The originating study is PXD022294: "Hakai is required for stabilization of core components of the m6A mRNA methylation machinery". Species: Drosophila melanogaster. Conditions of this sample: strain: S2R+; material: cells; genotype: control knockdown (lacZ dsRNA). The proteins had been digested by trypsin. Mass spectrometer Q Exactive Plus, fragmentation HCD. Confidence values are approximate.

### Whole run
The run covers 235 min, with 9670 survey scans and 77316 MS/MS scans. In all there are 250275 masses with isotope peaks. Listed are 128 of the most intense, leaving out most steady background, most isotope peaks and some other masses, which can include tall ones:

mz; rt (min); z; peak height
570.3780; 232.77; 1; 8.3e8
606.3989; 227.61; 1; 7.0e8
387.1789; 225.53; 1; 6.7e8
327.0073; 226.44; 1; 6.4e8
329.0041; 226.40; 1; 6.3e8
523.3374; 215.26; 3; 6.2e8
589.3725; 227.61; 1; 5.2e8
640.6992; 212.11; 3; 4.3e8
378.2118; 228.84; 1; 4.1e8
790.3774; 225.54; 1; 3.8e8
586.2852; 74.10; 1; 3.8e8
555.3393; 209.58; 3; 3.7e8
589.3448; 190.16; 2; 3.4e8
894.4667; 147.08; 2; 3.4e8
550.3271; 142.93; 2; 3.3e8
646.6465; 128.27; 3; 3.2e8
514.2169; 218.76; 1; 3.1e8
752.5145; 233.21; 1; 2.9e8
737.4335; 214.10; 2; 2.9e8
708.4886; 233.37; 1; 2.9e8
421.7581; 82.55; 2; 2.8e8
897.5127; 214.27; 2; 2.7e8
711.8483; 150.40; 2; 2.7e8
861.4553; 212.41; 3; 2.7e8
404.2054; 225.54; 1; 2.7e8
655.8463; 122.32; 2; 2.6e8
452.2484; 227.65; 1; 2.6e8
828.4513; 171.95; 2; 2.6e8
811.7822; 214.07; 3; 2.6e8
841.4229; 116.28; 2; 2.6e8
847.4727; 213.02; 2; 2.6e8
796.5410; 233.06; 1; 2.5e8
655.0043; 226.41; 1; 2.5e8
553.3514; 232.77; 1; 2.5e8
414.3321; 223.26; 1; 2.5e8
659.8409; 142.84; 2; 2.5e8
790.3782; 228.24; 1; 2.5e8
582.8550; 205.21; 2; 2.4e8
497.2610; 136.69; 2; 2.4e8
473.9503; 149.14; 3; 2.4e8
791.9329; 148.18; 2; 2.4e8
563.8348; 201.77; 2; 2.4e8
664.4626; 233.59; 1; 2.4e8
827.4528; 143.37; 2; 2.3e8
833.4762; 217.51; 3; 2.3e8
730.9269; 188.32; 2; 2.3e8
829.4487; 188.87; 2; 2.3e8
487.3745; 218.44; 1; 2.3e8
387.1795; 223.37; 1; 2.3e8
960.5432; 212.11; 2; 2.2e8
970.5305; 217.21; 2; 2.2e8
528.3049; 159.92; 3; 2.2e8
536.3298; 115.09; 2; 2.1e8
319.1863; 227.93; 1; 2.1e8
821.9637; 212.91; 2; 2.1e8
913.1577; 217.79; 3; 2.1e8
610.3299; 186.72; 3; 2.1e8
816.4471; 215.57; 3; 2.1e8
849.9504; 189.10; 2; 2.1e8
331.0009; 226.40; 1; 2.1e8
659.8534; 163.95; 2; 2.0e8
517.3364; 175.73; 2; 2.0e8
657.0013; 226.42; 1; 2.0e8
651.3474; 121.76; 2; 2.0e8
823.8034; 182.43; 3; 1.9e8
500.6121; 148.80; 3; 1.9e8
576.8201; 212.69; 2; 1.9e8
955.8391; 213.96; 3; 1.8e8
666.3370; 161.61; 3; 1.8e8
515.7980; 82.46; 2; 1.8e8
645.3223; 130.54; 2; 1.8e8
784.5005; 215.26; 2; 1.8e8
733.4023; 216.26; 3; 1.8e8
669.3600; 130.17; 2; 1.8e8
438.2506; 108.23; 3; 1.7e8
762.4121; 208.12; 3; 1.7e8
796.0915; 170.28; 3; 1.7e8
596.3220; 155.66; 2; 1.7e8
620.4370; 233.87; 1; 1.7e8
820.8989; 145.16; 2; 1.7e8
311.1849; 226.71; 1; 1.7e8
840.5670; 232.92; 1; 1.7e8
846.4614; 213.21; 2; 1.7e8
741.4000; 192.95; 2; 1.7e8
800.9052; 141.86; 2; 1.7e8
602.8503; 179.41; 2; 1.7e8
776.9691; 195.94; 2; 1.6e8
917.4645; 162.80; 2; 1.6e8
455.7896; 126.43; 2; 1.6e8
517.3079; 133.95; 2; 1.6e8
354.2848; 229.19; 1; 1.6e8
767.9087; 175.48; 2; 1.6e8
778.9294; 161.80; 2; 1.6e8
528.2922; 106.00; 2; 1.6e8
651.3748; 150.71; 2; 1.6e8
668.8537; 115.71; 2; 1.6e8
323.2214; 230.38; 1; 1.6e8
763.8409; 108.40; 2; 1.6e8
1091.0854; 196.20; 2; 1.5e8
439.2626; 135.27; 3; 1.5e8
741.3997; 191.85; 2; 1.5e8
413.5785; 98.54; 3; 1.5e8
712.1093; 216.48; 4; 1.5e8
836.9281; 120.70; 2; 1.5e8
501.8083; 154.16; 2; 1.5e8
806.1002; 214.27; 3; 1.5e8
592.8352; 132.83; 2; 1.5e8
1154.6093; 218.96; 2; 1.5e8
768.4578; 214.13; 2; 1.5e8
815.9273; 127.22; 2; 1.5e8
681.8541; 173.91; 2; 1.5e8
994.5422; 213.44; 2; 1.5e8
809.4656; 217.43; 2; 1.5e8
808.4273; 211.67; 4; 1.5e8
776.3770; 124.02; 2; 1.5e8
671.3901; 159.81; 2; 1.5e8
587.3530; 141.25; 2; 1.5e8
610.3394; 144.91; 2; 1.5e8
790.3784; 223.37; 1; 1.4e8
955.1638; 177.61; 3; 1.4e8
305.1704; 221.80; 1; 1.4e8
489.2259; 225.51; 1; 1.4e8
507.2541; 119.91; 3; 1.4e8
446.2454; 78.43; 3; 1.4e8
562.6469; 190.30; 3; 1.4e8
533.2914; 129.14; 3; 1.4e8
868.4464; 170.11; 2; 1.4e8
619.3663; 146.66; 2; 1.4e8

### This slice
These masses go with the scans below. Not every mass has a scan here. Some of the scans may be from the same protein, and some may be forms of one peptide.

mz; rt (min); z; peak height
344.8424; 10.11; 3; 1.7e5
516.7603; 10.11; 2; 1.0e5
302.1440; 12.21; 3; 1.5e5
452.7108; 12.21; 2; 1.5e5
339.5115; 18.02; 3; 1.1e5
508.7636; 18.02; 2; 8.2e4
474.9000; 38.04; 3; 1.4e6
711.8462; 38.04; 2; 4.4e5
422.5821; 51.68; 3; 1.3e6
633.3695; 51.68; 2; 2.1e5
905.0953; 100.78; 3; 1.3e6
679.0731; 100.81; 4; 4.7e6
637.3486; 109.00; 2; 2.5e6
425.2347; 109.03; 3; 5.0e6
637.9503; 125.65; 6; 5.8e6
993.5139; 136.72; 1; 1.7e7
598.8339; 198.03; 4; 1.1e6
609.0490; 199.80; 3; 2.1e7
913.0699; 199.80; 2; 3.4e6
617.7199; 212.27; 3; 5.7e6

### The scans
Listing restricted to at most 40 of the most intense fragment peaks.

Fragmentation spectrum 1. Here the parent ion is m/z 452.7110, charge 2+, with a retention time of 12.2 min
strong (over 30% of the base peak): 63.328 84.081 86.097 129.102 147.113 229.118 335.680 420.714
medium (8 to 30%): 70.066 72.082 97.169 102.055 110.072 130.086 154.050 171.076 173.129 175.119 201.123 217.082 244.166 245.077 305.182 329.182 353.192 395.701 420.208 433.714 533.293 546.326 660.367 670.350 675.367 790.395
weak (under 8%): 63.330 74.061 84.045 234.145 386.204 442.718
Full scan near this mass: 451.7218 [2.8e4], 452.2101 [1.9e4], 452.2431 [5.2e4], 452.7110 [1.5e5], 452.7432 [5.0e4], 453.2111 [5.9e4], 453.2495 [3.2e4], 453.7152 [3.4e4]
Possible identities:
- SM[+15.9949]HLDASK, very likely
Protein: Rabconnectin-3B, isoform A (Rbcn-3B, Q9W543)
Fragment assignments: 84.081 -> imm. K-NH3, 86.097 -> imm. L/I, 110.072 -> imm. H, 129.102 -> y1-H2O, 130.086 -> y1-NH3, 147.113 -> y1, 171.076 -> b2-CH4SO, 234.145 -> y2, 305.182 -> y3, 335.680 -> y6++, 420.208 -> y4, 420.714 -> parent-CH4SO++, 533.293 -> y5, 670.350 -> y6

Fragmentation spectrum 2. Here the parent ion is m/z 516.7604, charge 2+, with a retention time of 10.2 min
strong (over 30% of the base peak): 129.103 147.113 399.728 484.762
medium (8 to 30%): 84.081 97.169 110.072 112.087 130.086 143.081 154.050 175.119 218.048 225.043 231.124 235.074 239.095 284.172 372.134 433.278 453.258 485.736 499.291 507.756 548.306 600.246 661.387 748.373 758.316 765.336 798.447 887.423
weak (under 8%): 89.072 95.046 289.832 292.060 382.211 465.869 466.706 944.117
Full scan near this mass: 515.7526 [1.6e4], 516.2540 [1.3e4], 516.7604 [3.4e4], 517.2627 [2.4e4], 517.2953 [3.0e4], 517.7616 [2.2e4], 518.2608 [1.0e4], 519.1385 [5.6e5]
Against scan 1, this peptide measures about 128.10 Da heavier. Recurring here: that scan's y1. Shifted by that mass, divided by the ion's charge: that scan's y3 to 433.278 (y4 here), y4 to 548.306 (y5 here), y5 to 661.387 (y6 here), y6 to 798.447 (y7 here), y6++ to 399.728 (y7++ here).
Possible identities:
- SM[+15.9949]HLDASKK, near certain
Protein: Rabconnectin-3B, isoform A (Rbcn-3B, Q9W543)
Fragment assignments: 84.081 -> imm. K-NH3, 110.072 -> imm. H, 129.103 -> y1-H2O, 130.086 -> y1-NH3, 147.113 -> y1, 235.074 -> b2, 372.134 -> b3, 399.728 -> y7++, 433.278 -> y4, 484.762 -> parent-CH4SO++, 507.756 -> parent-H2O++, 548.306 -> y5, 600.246 -> b5, 661.387 -> y6, 758.316 -> b7, 798.447 -> y7

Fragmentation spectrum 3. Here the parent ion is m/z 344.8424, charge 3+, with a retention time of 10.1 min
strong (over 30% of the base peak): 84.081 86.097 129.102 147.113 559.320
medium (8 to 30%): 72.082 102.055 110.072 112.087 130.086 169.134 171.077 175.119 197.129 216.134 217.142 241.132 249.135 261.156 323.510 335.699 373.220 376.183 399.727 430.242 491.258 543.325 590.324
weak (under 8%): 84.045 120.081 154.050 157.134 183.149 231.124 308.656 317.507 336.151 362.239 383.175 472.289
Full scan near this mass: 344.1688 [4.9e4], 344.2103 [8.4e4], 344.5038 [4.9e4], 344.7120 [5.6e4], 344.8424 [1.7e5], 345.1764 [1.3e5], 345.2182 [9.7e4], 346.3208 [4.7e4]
Compared with scan 1, this peptide measures about 128.10 Da heavier. The peaks in common include that scan's y1. Moved by the same mass, divided by the ion's charge: scan 1's y2 to 362.239 (y3 here), y6++ to 399.727 (y7++ here).
Possible identities:
- SM[+15.9949]HLDASKK, near certain
Protein: Rabconnectin-3B, isoform A (Rbcn-3B, Q9W543)
Fragment assignments: 84.081 -> imm. K-NH3, 86.097 -> imm. L/I, 110.072 -> imm. H, 129.102 -> y1-H2O, 130.086 -> y1-NH3, 147.113 -> y1, 171.077 -> b2-CH4SO, 217.142 -> y4++, 323.510 -> parent-CH4SO+++, 362.239 -> y3, 399.727 -> y7++

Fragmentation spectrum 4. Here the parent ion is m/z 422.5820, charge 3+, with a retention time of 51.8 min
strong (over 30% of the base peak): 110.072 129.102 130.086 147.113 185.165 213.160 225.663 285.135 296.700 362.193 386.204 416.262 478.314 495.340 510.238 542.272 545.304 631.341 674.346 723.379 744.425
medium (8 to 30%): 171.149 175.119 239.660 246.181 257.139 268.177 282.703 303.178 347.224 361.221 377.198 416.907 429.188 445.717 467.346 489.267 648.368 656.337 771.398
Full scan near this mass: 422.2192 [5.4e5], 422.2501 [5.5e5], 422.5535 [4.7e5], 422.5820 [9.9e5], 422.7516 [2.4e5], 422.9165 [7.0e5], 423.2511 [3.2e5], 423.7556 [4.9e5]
Possible identities:
- KRPLPEELQR, near certain
Protein: Rabconnectin-3B, isoform A (Rbcn-3B, Q9W543)
Fragment assignments: 175.119 -> y1, 239.660 -> b4-NH3++, 268.177 -> b2-NH3, 296.700 -> b5++, 303.178 -> y2, 361.221 -> b6++, 377.198 -> y6-H2O++, 386.204 -> y6++, 416.262 -> y3, 416.907 -> parent-NH3+++, 467.346 -> a4, 478.314 -> b4-NH3, 495.340 -> b4, 545.304 -> y4, 656.337 -> y5-H2O, 674.346 -> y5, 771.398 -> y6
Probably co-isolated: HFSGIPHNEVK [z=3] - 147.113 -> y1, 246.181 -> y2, 285.135 -> b2, 429.188 -> b4, 489.267 -> y4, 542.272 -> b5, 723.379 -> y6

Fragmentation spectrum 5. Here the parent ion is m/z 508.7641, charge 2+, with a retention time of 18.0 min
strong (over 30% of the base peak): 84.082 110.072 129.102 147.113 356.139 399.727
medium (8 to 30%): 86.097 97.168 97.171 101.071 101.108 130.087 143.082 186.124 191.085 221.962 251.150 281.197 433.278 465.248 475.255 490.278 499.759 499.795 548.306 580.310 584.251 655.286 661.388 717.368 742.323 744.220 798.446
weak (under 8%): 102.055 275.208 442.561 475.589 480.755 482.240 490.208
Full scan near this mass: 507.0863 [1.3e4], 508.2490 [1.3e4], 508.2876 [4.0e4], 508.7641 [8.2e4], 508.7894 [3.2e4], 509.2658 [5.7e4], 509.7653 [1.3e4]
Relative to scan 2, this peptide measures about 15.99 Da lighter. The peaks in common include that scan's y1, y4, y5, y6, y7 and y7++. Shifted by that mass: scan 2's b3 to 356.139, b5 to 584.251, b7 to 742.323.
Possible identities:
- SMHLDASKK, near certain
Protein: Rabconnectin-3B, isoform A (Rbcn-3B, Q9W543)
Fragment assignments: 84.082 -> imm. K-NH3, 86.097 -> imm. L/I, 101.108 -> imm. K, 110.072 -> imm. H, 129.102 -> y1-H2O, 130.087 -> y1-NH3, 147.113 -> y1, 191.085 -> a2, 251.150 -> internal HL, 275.208 -> y2, 356.139 -> b3, 399.727 -> y7++, 433.278 -> y4, 465.248 -> y8++, 499.759 -> parent-H2O++, 548.306 -> y5, 584.251 -> b5, 655.286 -> b6, 661.388 -> y6, 742.323 -> b7, 798.446 -> y7

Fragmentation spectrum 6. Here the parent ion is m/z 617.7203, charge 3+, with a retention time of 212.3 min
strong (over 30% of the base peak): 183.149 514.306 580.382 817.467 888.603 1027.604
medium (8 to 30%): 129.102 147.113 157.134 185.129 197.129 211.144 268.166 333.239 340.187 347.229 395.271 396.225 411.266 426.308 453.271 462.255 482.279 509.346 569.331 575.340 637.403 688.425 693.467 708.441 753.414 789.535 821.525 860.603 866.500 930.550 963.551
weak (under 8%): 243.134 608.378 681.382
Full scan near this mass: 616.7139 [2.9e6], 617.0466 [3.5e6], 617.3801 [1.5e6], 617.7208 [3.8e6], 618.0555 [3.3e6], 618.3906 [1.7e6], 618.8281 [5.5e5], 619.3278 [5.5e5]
Possible identities:
- [+26.0157]-LGLLRPIVPISYGVLSK, long shot
Protein: Rabconnectin-3B, isoform A (Rbcn-3B, Q9W543), if the peptide is right
Fragment assignments: 129.102 -> y1-H2O, 147.113 -> y1, 197.129 -> b2, 347.229 -> y3, 395.271 -> b7++, 482.279 -> y9++, 753.414 -> y7, 789.535 -> b7, 860.603 -> a8, 866.500 -> y8, 888.603 -> b8, 963.551 -> y9

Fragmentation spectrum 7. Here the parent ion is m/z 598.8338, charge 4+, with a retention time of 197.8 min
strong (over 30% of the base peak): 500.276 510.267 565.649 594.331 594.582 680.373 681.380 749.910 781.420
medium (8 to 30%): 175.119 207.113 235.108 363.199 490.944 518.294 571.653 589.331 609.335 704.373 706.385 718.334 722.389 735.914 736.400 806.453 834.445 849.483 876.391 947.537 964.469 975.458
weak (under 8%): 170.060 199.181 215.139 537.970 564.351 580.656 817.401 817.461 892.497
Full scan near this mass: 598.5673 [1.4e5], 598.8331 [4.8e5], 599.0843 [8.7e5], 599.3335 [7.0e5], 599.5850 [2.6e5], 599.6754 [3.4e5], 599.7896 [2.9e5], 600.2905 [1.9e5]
Possible identities:
- RPLPEELQRLEHLTAVFTSR, very likely
Protein: Rabconnectin-3B, isoform A (Rbcn-3B, Q9W543)
Fragment assignments: 175.119 -> y1, 215.139 -> internal LT, 363.199 -> y3, 500.276 -> b12+++, 510.267 -> y4, 537.970 -> b13+++, 571.653 -> b14+++, 594.331 -> parent-H2O++++, 594.582 -> parent-NH3++++, 609.335 -> y5, 680.373 -> y6, 681.380 -> b11++, 704.373 -> b6-H2O, 722.389 -> b6, 749.910 -> b12++, 781.420 -> y7, 806.453 -> b13++, 817.461 -> b7-H2O, 892.497 -> b15++
Probably co-isolated: IRYSSVQLLGDLLYR [z=3] - 564.351 -> y4, 706.385 -> b6, 736.400 -> y6, 834.445 -> b7, 849.483 -> y7, 947.537 -> b8

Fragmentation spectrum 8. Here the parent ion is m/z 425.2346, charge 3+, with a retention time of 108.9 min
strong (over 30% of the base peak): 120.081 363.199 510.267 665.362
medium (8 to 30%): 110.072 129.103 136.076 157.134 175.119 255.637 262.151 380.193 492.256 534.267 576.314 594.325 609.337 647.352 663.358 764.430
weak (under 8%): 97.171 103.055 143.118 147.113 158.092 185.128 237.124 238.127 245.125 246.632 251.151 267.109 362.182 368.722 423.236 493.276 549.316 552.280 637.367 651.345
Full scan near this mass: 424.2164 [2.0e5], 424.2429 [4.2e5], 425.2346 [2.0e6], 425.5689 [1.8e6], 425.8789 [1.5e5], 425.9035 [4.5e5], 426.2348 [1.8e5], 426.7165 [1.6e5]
Against scan 7, the neutral mass is about 1118.62 Da lighter. Recurring here: scan 7's y1, y3, y4 and y5.
Possible identities:
- LEHLTAVFTSR, near certain
Protein: Rabconnectin-3B, isoform A (Rbcn-3B, Q9W543)
Fragment assignments: 110.072 -> imm. H, 120.081 -> imm. F, 158.092 -> y1-NH3, 175.119 -> y1, 245.125 -> y2-NH3, 246.632 -> y4-H2O++, 251.151 -> internal HL, 255.637 -> y4++, 262.151 -> y2, 267.109 -> internal EH, 362.182 -> b3-H2O, 363.199 -> y3, 380.193 -> b3, 423.236 -> internal HLTA, 492.256 -> y4-H2O, 493.276 -> b4, 510.267 -> y4, 576.314 -> b5-H2O, 594.325 -> b5, 609.337 -> y5, 637.367 -> a6, 647.352 -> b6-H2O, 665.362 -> b6, 764.430 -> b7

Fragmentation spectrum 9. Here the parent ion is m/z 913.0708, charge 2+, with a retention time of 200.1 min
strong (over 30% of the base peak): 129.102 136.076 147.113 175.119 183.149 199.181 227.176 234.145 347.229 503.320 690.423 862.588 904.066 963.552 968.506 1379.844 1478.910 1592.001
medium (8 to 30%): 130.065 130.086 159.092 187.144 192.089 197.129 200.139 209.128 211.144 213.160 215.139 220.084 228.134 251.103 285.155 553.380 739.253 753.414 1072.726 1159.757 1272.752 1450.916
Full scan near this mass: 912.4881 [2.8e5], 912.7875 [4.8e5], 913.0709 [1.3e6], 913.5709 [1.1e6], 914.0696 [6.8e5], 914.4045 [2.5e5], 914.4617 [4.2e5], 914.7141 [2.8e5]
Possible identities:
- LGLLRPIVPISYGVLSK, near certain
Protein: Rabconnectin-3B, isoform A (Rbcn-3B, Q9W543)
Fragment assignments: 129.102 -> y1-H2O, 130.086 -> y1-NH3, 136.076 -> imm. Y, 147.113 -> y1, 183.149 -> internal PI-CO, 197.129 -> internal VP, 199.181 -> internal LL-CO, 211.144 -> internal PI, 213.160 -> internal IV, 227.176 -> internal LL, 234.145 -> y2, 251.103 -> internal SY, 347.229 -> y3, 503.320 -> y5, 553.380 -> b5, 690.423 -> b13++, 753.414 -> y7, 862.588 -> b8, 904.066 -> parent-H2O++, 963.552 -> y9, 1072.726 -> b10, 1159.757 -> b11, 1272.752 -> y12, 1379.844 -> b13, 1450.916 -> a14, 1478.910 -> b14, 1592.001 -> b15

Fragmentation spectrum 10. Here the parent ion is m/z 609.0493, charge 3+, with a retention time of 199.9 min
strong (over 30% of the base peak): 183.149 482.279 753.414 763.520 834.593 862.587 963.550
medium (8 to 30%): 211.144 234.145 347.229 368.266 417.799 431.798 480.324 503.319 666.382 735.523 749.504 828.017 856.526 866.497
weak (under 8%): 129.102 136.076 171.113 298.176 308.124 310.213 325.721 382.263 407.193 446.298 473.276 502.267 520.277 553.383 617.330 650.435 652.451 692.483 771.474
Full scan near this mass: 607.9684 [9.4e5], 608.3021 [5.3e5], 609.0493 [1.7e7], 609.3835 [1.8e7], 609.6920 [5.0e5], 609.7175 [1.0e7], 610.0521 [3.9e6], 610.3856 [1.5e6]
The same neutral mass as scan 9, in a different charge state and at about the same time. Recurring here: that scan's b5, b8, y2, y3, y5, y7 and y9.
Possible identities:
- LGLLRPIVPISYGVLSK, near certain
Protein: Rabconnectin-3B, isoform A (Rbcn-3B, Q9W543)
Fragment assignments: 129.102 -> y1-H2O, 136.076 -> imm. Y, 171.113 -> b2, 183.149 -> internal PI-CO, 211.144 -> internal PI, 234.145 -> y2, 298.176 -> internal PIS, 308.124 -> internal SYG, 310.213 -> internal PIV, 325.721 -> b6++, 347.229 -> y3, 382.263 -> b7++, 407.193 -> internal SYGV, 431.798 -> b8++, 446.298 -> y4, 473.276 -> y9-H2O++, 480.324 -> b9++, 482.279 -> y9++, 503.319 -> y5, 553.383 -> b5, 617.330 -> internal PISYGV, 650.435 -> b6, 666.382 -> y6, 735.523 -> a7, 753.414 -> y7, 763.520 -> b7, 771.474 -> y14++, 828.017 -> y15++, 834.593 -> a8, 856.526 -> y16++, 862.587 -> b8, 866.497 -> y8, 963.550 -> y9

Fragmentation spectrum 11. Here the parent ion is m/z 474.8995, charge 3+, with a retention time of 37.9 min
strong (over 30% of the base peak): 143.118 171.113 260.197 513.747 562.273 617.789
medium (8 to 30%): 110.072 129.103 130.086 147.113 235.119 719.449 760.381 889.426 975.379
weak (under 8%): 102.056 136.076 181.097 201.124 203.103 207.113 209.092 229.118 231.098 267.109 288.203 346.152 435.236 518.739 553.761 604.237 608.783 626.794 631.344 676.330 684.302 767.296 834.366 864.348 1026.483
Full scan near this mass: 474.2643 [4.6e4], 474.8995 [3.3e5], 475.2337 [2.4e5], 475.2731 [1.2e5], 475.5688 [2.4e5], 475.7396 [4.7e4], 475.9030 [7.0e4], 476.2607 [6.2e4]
Possible identities:
- AVEPHEEQQDLK, near certain
Protein: Rabconnectin-3B, isoform A (Rbcn-3B, Q9W543)
Fragment assignments: 102.056 -> imm. E, 110.072 -> imm. H, 129.103 -> y1-H2O, 130.086 -> y1-NH3, 143.118 -> a2, 147.113 -> y1, 171.113 -> b2, 201.124 -> internal VE-CO, 229.118 -> internal VE, 235.119 -> internal PH, 260.197 -> y2, 267.109 -> internal HE, 513.747 -> y8++, 553.761 -> y9-NH3++, 562.273 -> y9++, 617.789 -> y10-H2O++, 626.794 -> y10++, 631.344 -> y5, 676.330 -> y11++, 760.381 -> y6, 889.426 -> y7, 1026.483 -> y8

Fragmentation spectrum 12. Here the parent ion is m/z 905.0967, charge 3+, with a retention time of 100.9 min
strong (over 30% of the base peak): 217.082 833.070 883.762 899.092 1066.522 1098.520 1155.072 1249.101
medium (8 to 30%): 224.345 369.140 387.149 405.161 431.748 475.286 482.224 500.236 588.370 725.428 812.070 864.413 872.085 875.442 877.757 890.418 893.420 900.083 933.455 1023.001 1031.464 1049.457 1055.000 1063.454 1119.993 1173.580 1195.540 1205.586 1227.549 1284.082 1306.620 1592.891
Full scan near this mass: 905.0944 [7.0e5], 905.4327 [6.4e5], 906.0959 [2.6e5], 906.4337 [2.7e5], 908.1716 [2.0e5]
Possible identities:
- TDSTLSNEEEREELM[+15.9949]AHHISQIK, near certain
Protein: Rabconnectin-3B, isoform A (Rbcn-3B, Q9W543)
Fragment assignments: 217.082 -> b2, 387.149 -> b4-H2O, 405.161 -> b4, 431.748 -> y7++, 475.286 -> y4, 500.236 -> b5-H2O, 588.370 -> y5, 725.428 -> y6, 833.070 -> y21+++, 883.762 -> parent-CH4SO+++, 899.092 -> parent-H2O+++, 933.455 -> y15++, 1023.001 -> y17-CH4SO++, 1055.000 -> y17++, 1063.454 -> b18++, 1066.522 -> y18-CH4SO++, 1098.520 -> y18++, 1119.993 -> b19++, 1155.072 -> y19++, 1173.580 -> y20-CH4SO++, 1205.586 -> y20++, 1227.549 -> b21++, 1249.101 -> y21++, 1284.082 -> b22++, 1306.620 -> y22++

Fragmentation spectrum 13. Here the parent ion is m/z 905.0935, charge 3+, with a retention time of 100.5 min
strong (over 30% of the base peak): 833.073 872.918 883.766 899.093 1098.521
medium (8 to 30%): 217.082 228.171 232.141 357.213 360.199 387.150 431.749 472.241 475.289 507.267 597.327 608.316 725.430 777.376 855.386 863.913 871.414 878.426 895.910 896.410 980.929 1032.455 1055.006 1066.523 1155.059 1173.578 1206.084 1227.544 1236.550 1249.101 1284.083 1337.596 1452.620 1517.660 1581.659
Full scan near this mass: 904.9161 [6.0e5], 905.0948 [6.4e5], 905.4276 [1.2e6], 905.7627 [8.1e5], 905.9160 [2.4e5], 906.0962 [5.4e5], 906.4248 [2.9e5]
Same precursor as scan 12 and at about the same time. Shared peaks include scan 12's y4, y6, y7++, y17++, y18++, y19++, y21++ and y21+++.
Possible identities:
- TDSTLSNEEEREELM[+15.9949]AHHISQIK, very likely
Protein: Rabconnectin-3B, isoform A (Rbcn-3B, Q9W543)
Fragment assignments: 217.082 -> b2, 387.150 -> b4-H2O, 431.749 -> y7++, 475.289 -> y4, 597.327 -> y10++, 725.430 -> y6, 833.073 -> y21+++, 871.414 -> y22+++, 883.766 -> parent-CH4SO+++, 899.093 -> parent-H2O+++, 1055.006 -> y17++, 1066.523 -> y18-CH4SO++, 1098.521 -> y18++, 1155.059 -> y19++, 1227.544 -> b21++, 1249.101 -> y21++, 1284.083 -> b22++

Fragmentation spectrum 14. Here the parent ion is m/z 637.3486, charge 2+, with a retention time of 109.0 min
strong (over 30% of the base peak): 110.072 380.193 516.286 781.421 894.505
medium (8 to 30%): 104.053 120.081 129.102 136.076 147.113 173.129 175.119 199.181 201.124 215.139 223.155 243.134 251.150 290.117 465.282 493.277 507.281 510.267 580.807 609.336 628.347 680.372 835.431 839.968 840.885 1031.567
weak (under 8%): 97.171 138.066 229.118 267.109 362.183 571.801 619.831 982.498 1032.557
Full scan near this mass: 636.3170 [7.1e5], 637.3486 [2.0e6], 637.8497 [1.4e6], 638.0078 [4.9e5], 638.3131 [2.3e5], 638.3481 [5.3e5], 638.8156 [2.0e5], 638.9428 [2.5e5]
Same neutral mass as scan 8, in a different charge state and at about the same time. Shared peaks include that scan's b3, b4, y1, y4 and y5.
Possible identities:
- LEHLTAVFTSR, near certain
Protein: Rabconnectin-3B, isoform A (Rbcn-3B, Q9W543)
Fragment assignments: 110.072 -> imm. H, 120.081 -> imm. F, 175.119 -> y1, 215.139 -> a2, 223.155 -> internal HL-CO, 243.134 -> b2, 251.150 -> internal HL, 267.109 -> internal EH, 362.183 -> b3-H2O, 380.193 -> b3, 465.282 -> a4, 493.277 -> b4, 507.281 -> y9-H2O++, 510.267 -> y4, 516.286 -> y9++, 571.801 -> y10-H2O++, 580.807 -> y10++, 609.336 -> y5, 628.347 -> parent-H2O++, 680.372 -> y6, 781.421 -> y7, 894.505 -> y8, 1031.567 -> y9

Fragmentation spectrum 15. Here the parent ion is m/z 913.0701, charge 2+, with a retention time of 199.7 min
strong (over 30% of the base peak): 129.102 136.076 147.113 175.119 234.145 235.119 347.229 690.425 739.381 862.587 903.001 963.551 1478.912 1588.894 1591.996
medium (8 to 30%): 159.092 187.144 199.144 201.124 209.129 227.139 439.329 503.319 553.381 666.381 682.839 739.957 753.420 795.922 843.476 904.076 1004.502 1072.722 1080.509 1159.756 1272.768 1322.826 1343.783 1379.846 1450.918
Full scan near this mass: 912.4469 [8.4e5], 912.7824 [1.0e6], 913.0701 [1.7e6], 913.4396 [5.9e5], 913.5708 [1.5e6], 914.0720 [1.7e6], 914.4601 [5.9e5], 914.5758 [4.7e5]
Same neutral mass as scan 10, in a different charge state and at about the same time. Shared peaks include that scan's b5, b8, y2, y3, y5, y6, y7 and y9.
Possible identities:
- LGLLRPIVPISYGVLSK, near certain
Protein: Rabconnectin-3B, isoform A (Rbcn-3B, Q9W543)
Fragment assignments: 129.102 -> y1-H2O, 136.076 -> imm. Y, 147.113 -> y1, 201.124 -> internal IS, 234.145 -> y2, 347.229 -> y3, 503.319 -> y5, 553.381 -> b5, 666.381 -> y6, 690.425 -> b13++, 739.957 -> b14++, 753.420 -> y7, 862.587 -> b8, 963.551 -> y9, 1072.722 -> b10, 1159.756 -> b11, 1272.768 -> y12, 1322.826 -> b12, 1379.846 -> b13, 1450.918 -> a14, 1478.912 -> b14, 1591.996 -> b15

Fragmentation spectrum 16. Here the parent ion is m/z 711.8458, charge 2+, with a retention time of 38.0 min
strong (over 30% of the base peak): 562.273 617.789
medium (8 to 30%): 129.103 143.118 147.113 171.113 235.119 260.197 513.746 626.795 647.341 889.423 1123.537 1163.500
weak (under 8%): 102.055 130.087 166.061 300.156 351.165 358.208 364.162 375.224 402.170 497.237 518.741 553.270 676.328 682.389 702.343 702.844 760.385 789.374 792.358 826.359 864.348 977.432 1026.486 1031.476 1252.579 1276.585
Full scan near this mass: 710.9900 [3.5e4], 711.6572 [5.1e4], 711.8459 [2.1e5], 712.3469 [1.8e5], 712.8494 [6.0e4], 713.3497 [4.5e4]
Same neutral mass as scan 11, at another charge and at about the same time. The peaks in common include scan 11's y2, y6, y7, y8, y8++, y9++, y10++ and y11++.
Possible identities:
- AVEPHEEQQDLK, near certain
Protein: Rabconnectin-3B, isoform A (Rbcn-3B, Q9W543)
Fragment assignments: 102.055 -> imm. E, 129.103 -> y1-H2O, 130.087 -> y1-NH3, 143.118 -> a2, 147.113 -> y1, 171.113 -> b2, 235.119 -> internal PH, 260.197 -> y2, 300.156 -> b3, 364.162 -> internal EPH, 375.224 -> y3, 513.746 -> y8++, 553.270 -> y9-H2O++, 562.273 -> y9++, 617.789 -> y10-H2O++, 626.795 -> y10++, 676.328 -> y11++, 702.844 -> parent-H2O++, 760.385 -> y6, 792.358 -> b7, 889.423 -> y7, 1026.486 -> y8, 1123.537 -> y9, 1163.500 -> b10, 1252.579 -> y10, 1276.585 -> b11

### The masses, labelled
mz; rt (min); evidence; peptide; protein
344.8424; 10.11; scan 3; SM[+15.9949]HLDASKK; Rbcn-3B
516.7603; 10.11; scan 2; SM[+15.9949]HLDASKK; Rbcn-3B
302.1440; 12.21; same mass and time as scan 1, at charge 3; SM[+15.9949]HLDASK; Rbcn-3B
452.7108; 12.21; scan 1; SM[+15.9949]HLDASK; Rbcn-3B
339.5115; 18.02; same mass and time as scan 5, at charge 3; SMHLDASKK; Rbcn-3B
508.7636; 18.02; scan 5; SMHLDASKK; Rbcn-3B
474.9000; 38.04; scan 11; AVEPHEEQQDLK; Rbcn-3B
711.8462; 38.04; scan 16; AVEPHEEQQDLK; Rbcn-3B
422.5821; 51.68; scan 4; KRPLPEELQR; Rbcn-3B
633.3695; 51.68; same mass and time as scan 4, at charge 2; KRPLPEELQR; Rbcn-3B
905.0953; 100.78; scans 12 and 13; TDSTLSNEEEREELM[+15.9949]AHHISQIK; Rbcn-3B
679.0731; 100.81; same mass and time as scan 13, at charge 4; TDSTLSNEEEREELM[+15.9949]AHHISQIK; Rbcn-3B
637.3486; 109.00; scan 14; LEHLTAVFTSR; Rbcn-3B
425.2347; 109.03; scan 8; LEHLTAVFTSR; Rbcn-3B
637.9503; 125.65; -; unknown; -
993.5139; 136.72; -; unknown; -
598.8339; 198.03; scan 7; RPLPEELQRLEHLTAVFTSR; Rbcn-3B
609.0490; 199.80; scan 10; LGLLRPIVPISYGVLSK; Rbcn-3B
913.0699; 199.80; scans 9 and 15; LGLLRPIVPISYGVLSK; Rbcn-3B
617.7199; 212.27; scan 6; [+26.0157]-LGLLRPIVPISYGVLSK (only a guess); Rbcn-3B, if the peptide is right

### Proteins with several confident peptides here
- Scans 1, 2, 3, 4, 5, 7, 8, 9, 10, 11, 12, 13, 14, 15 and 16: 8 peptides of Rabconnectin-3B, isoform A (Rbcn-3B, Q9W543). These scans cover residues 740-748, 800-811, 851-867, 896-916 and 965-987 of its 1525 residues. Scan 6 may belong here too.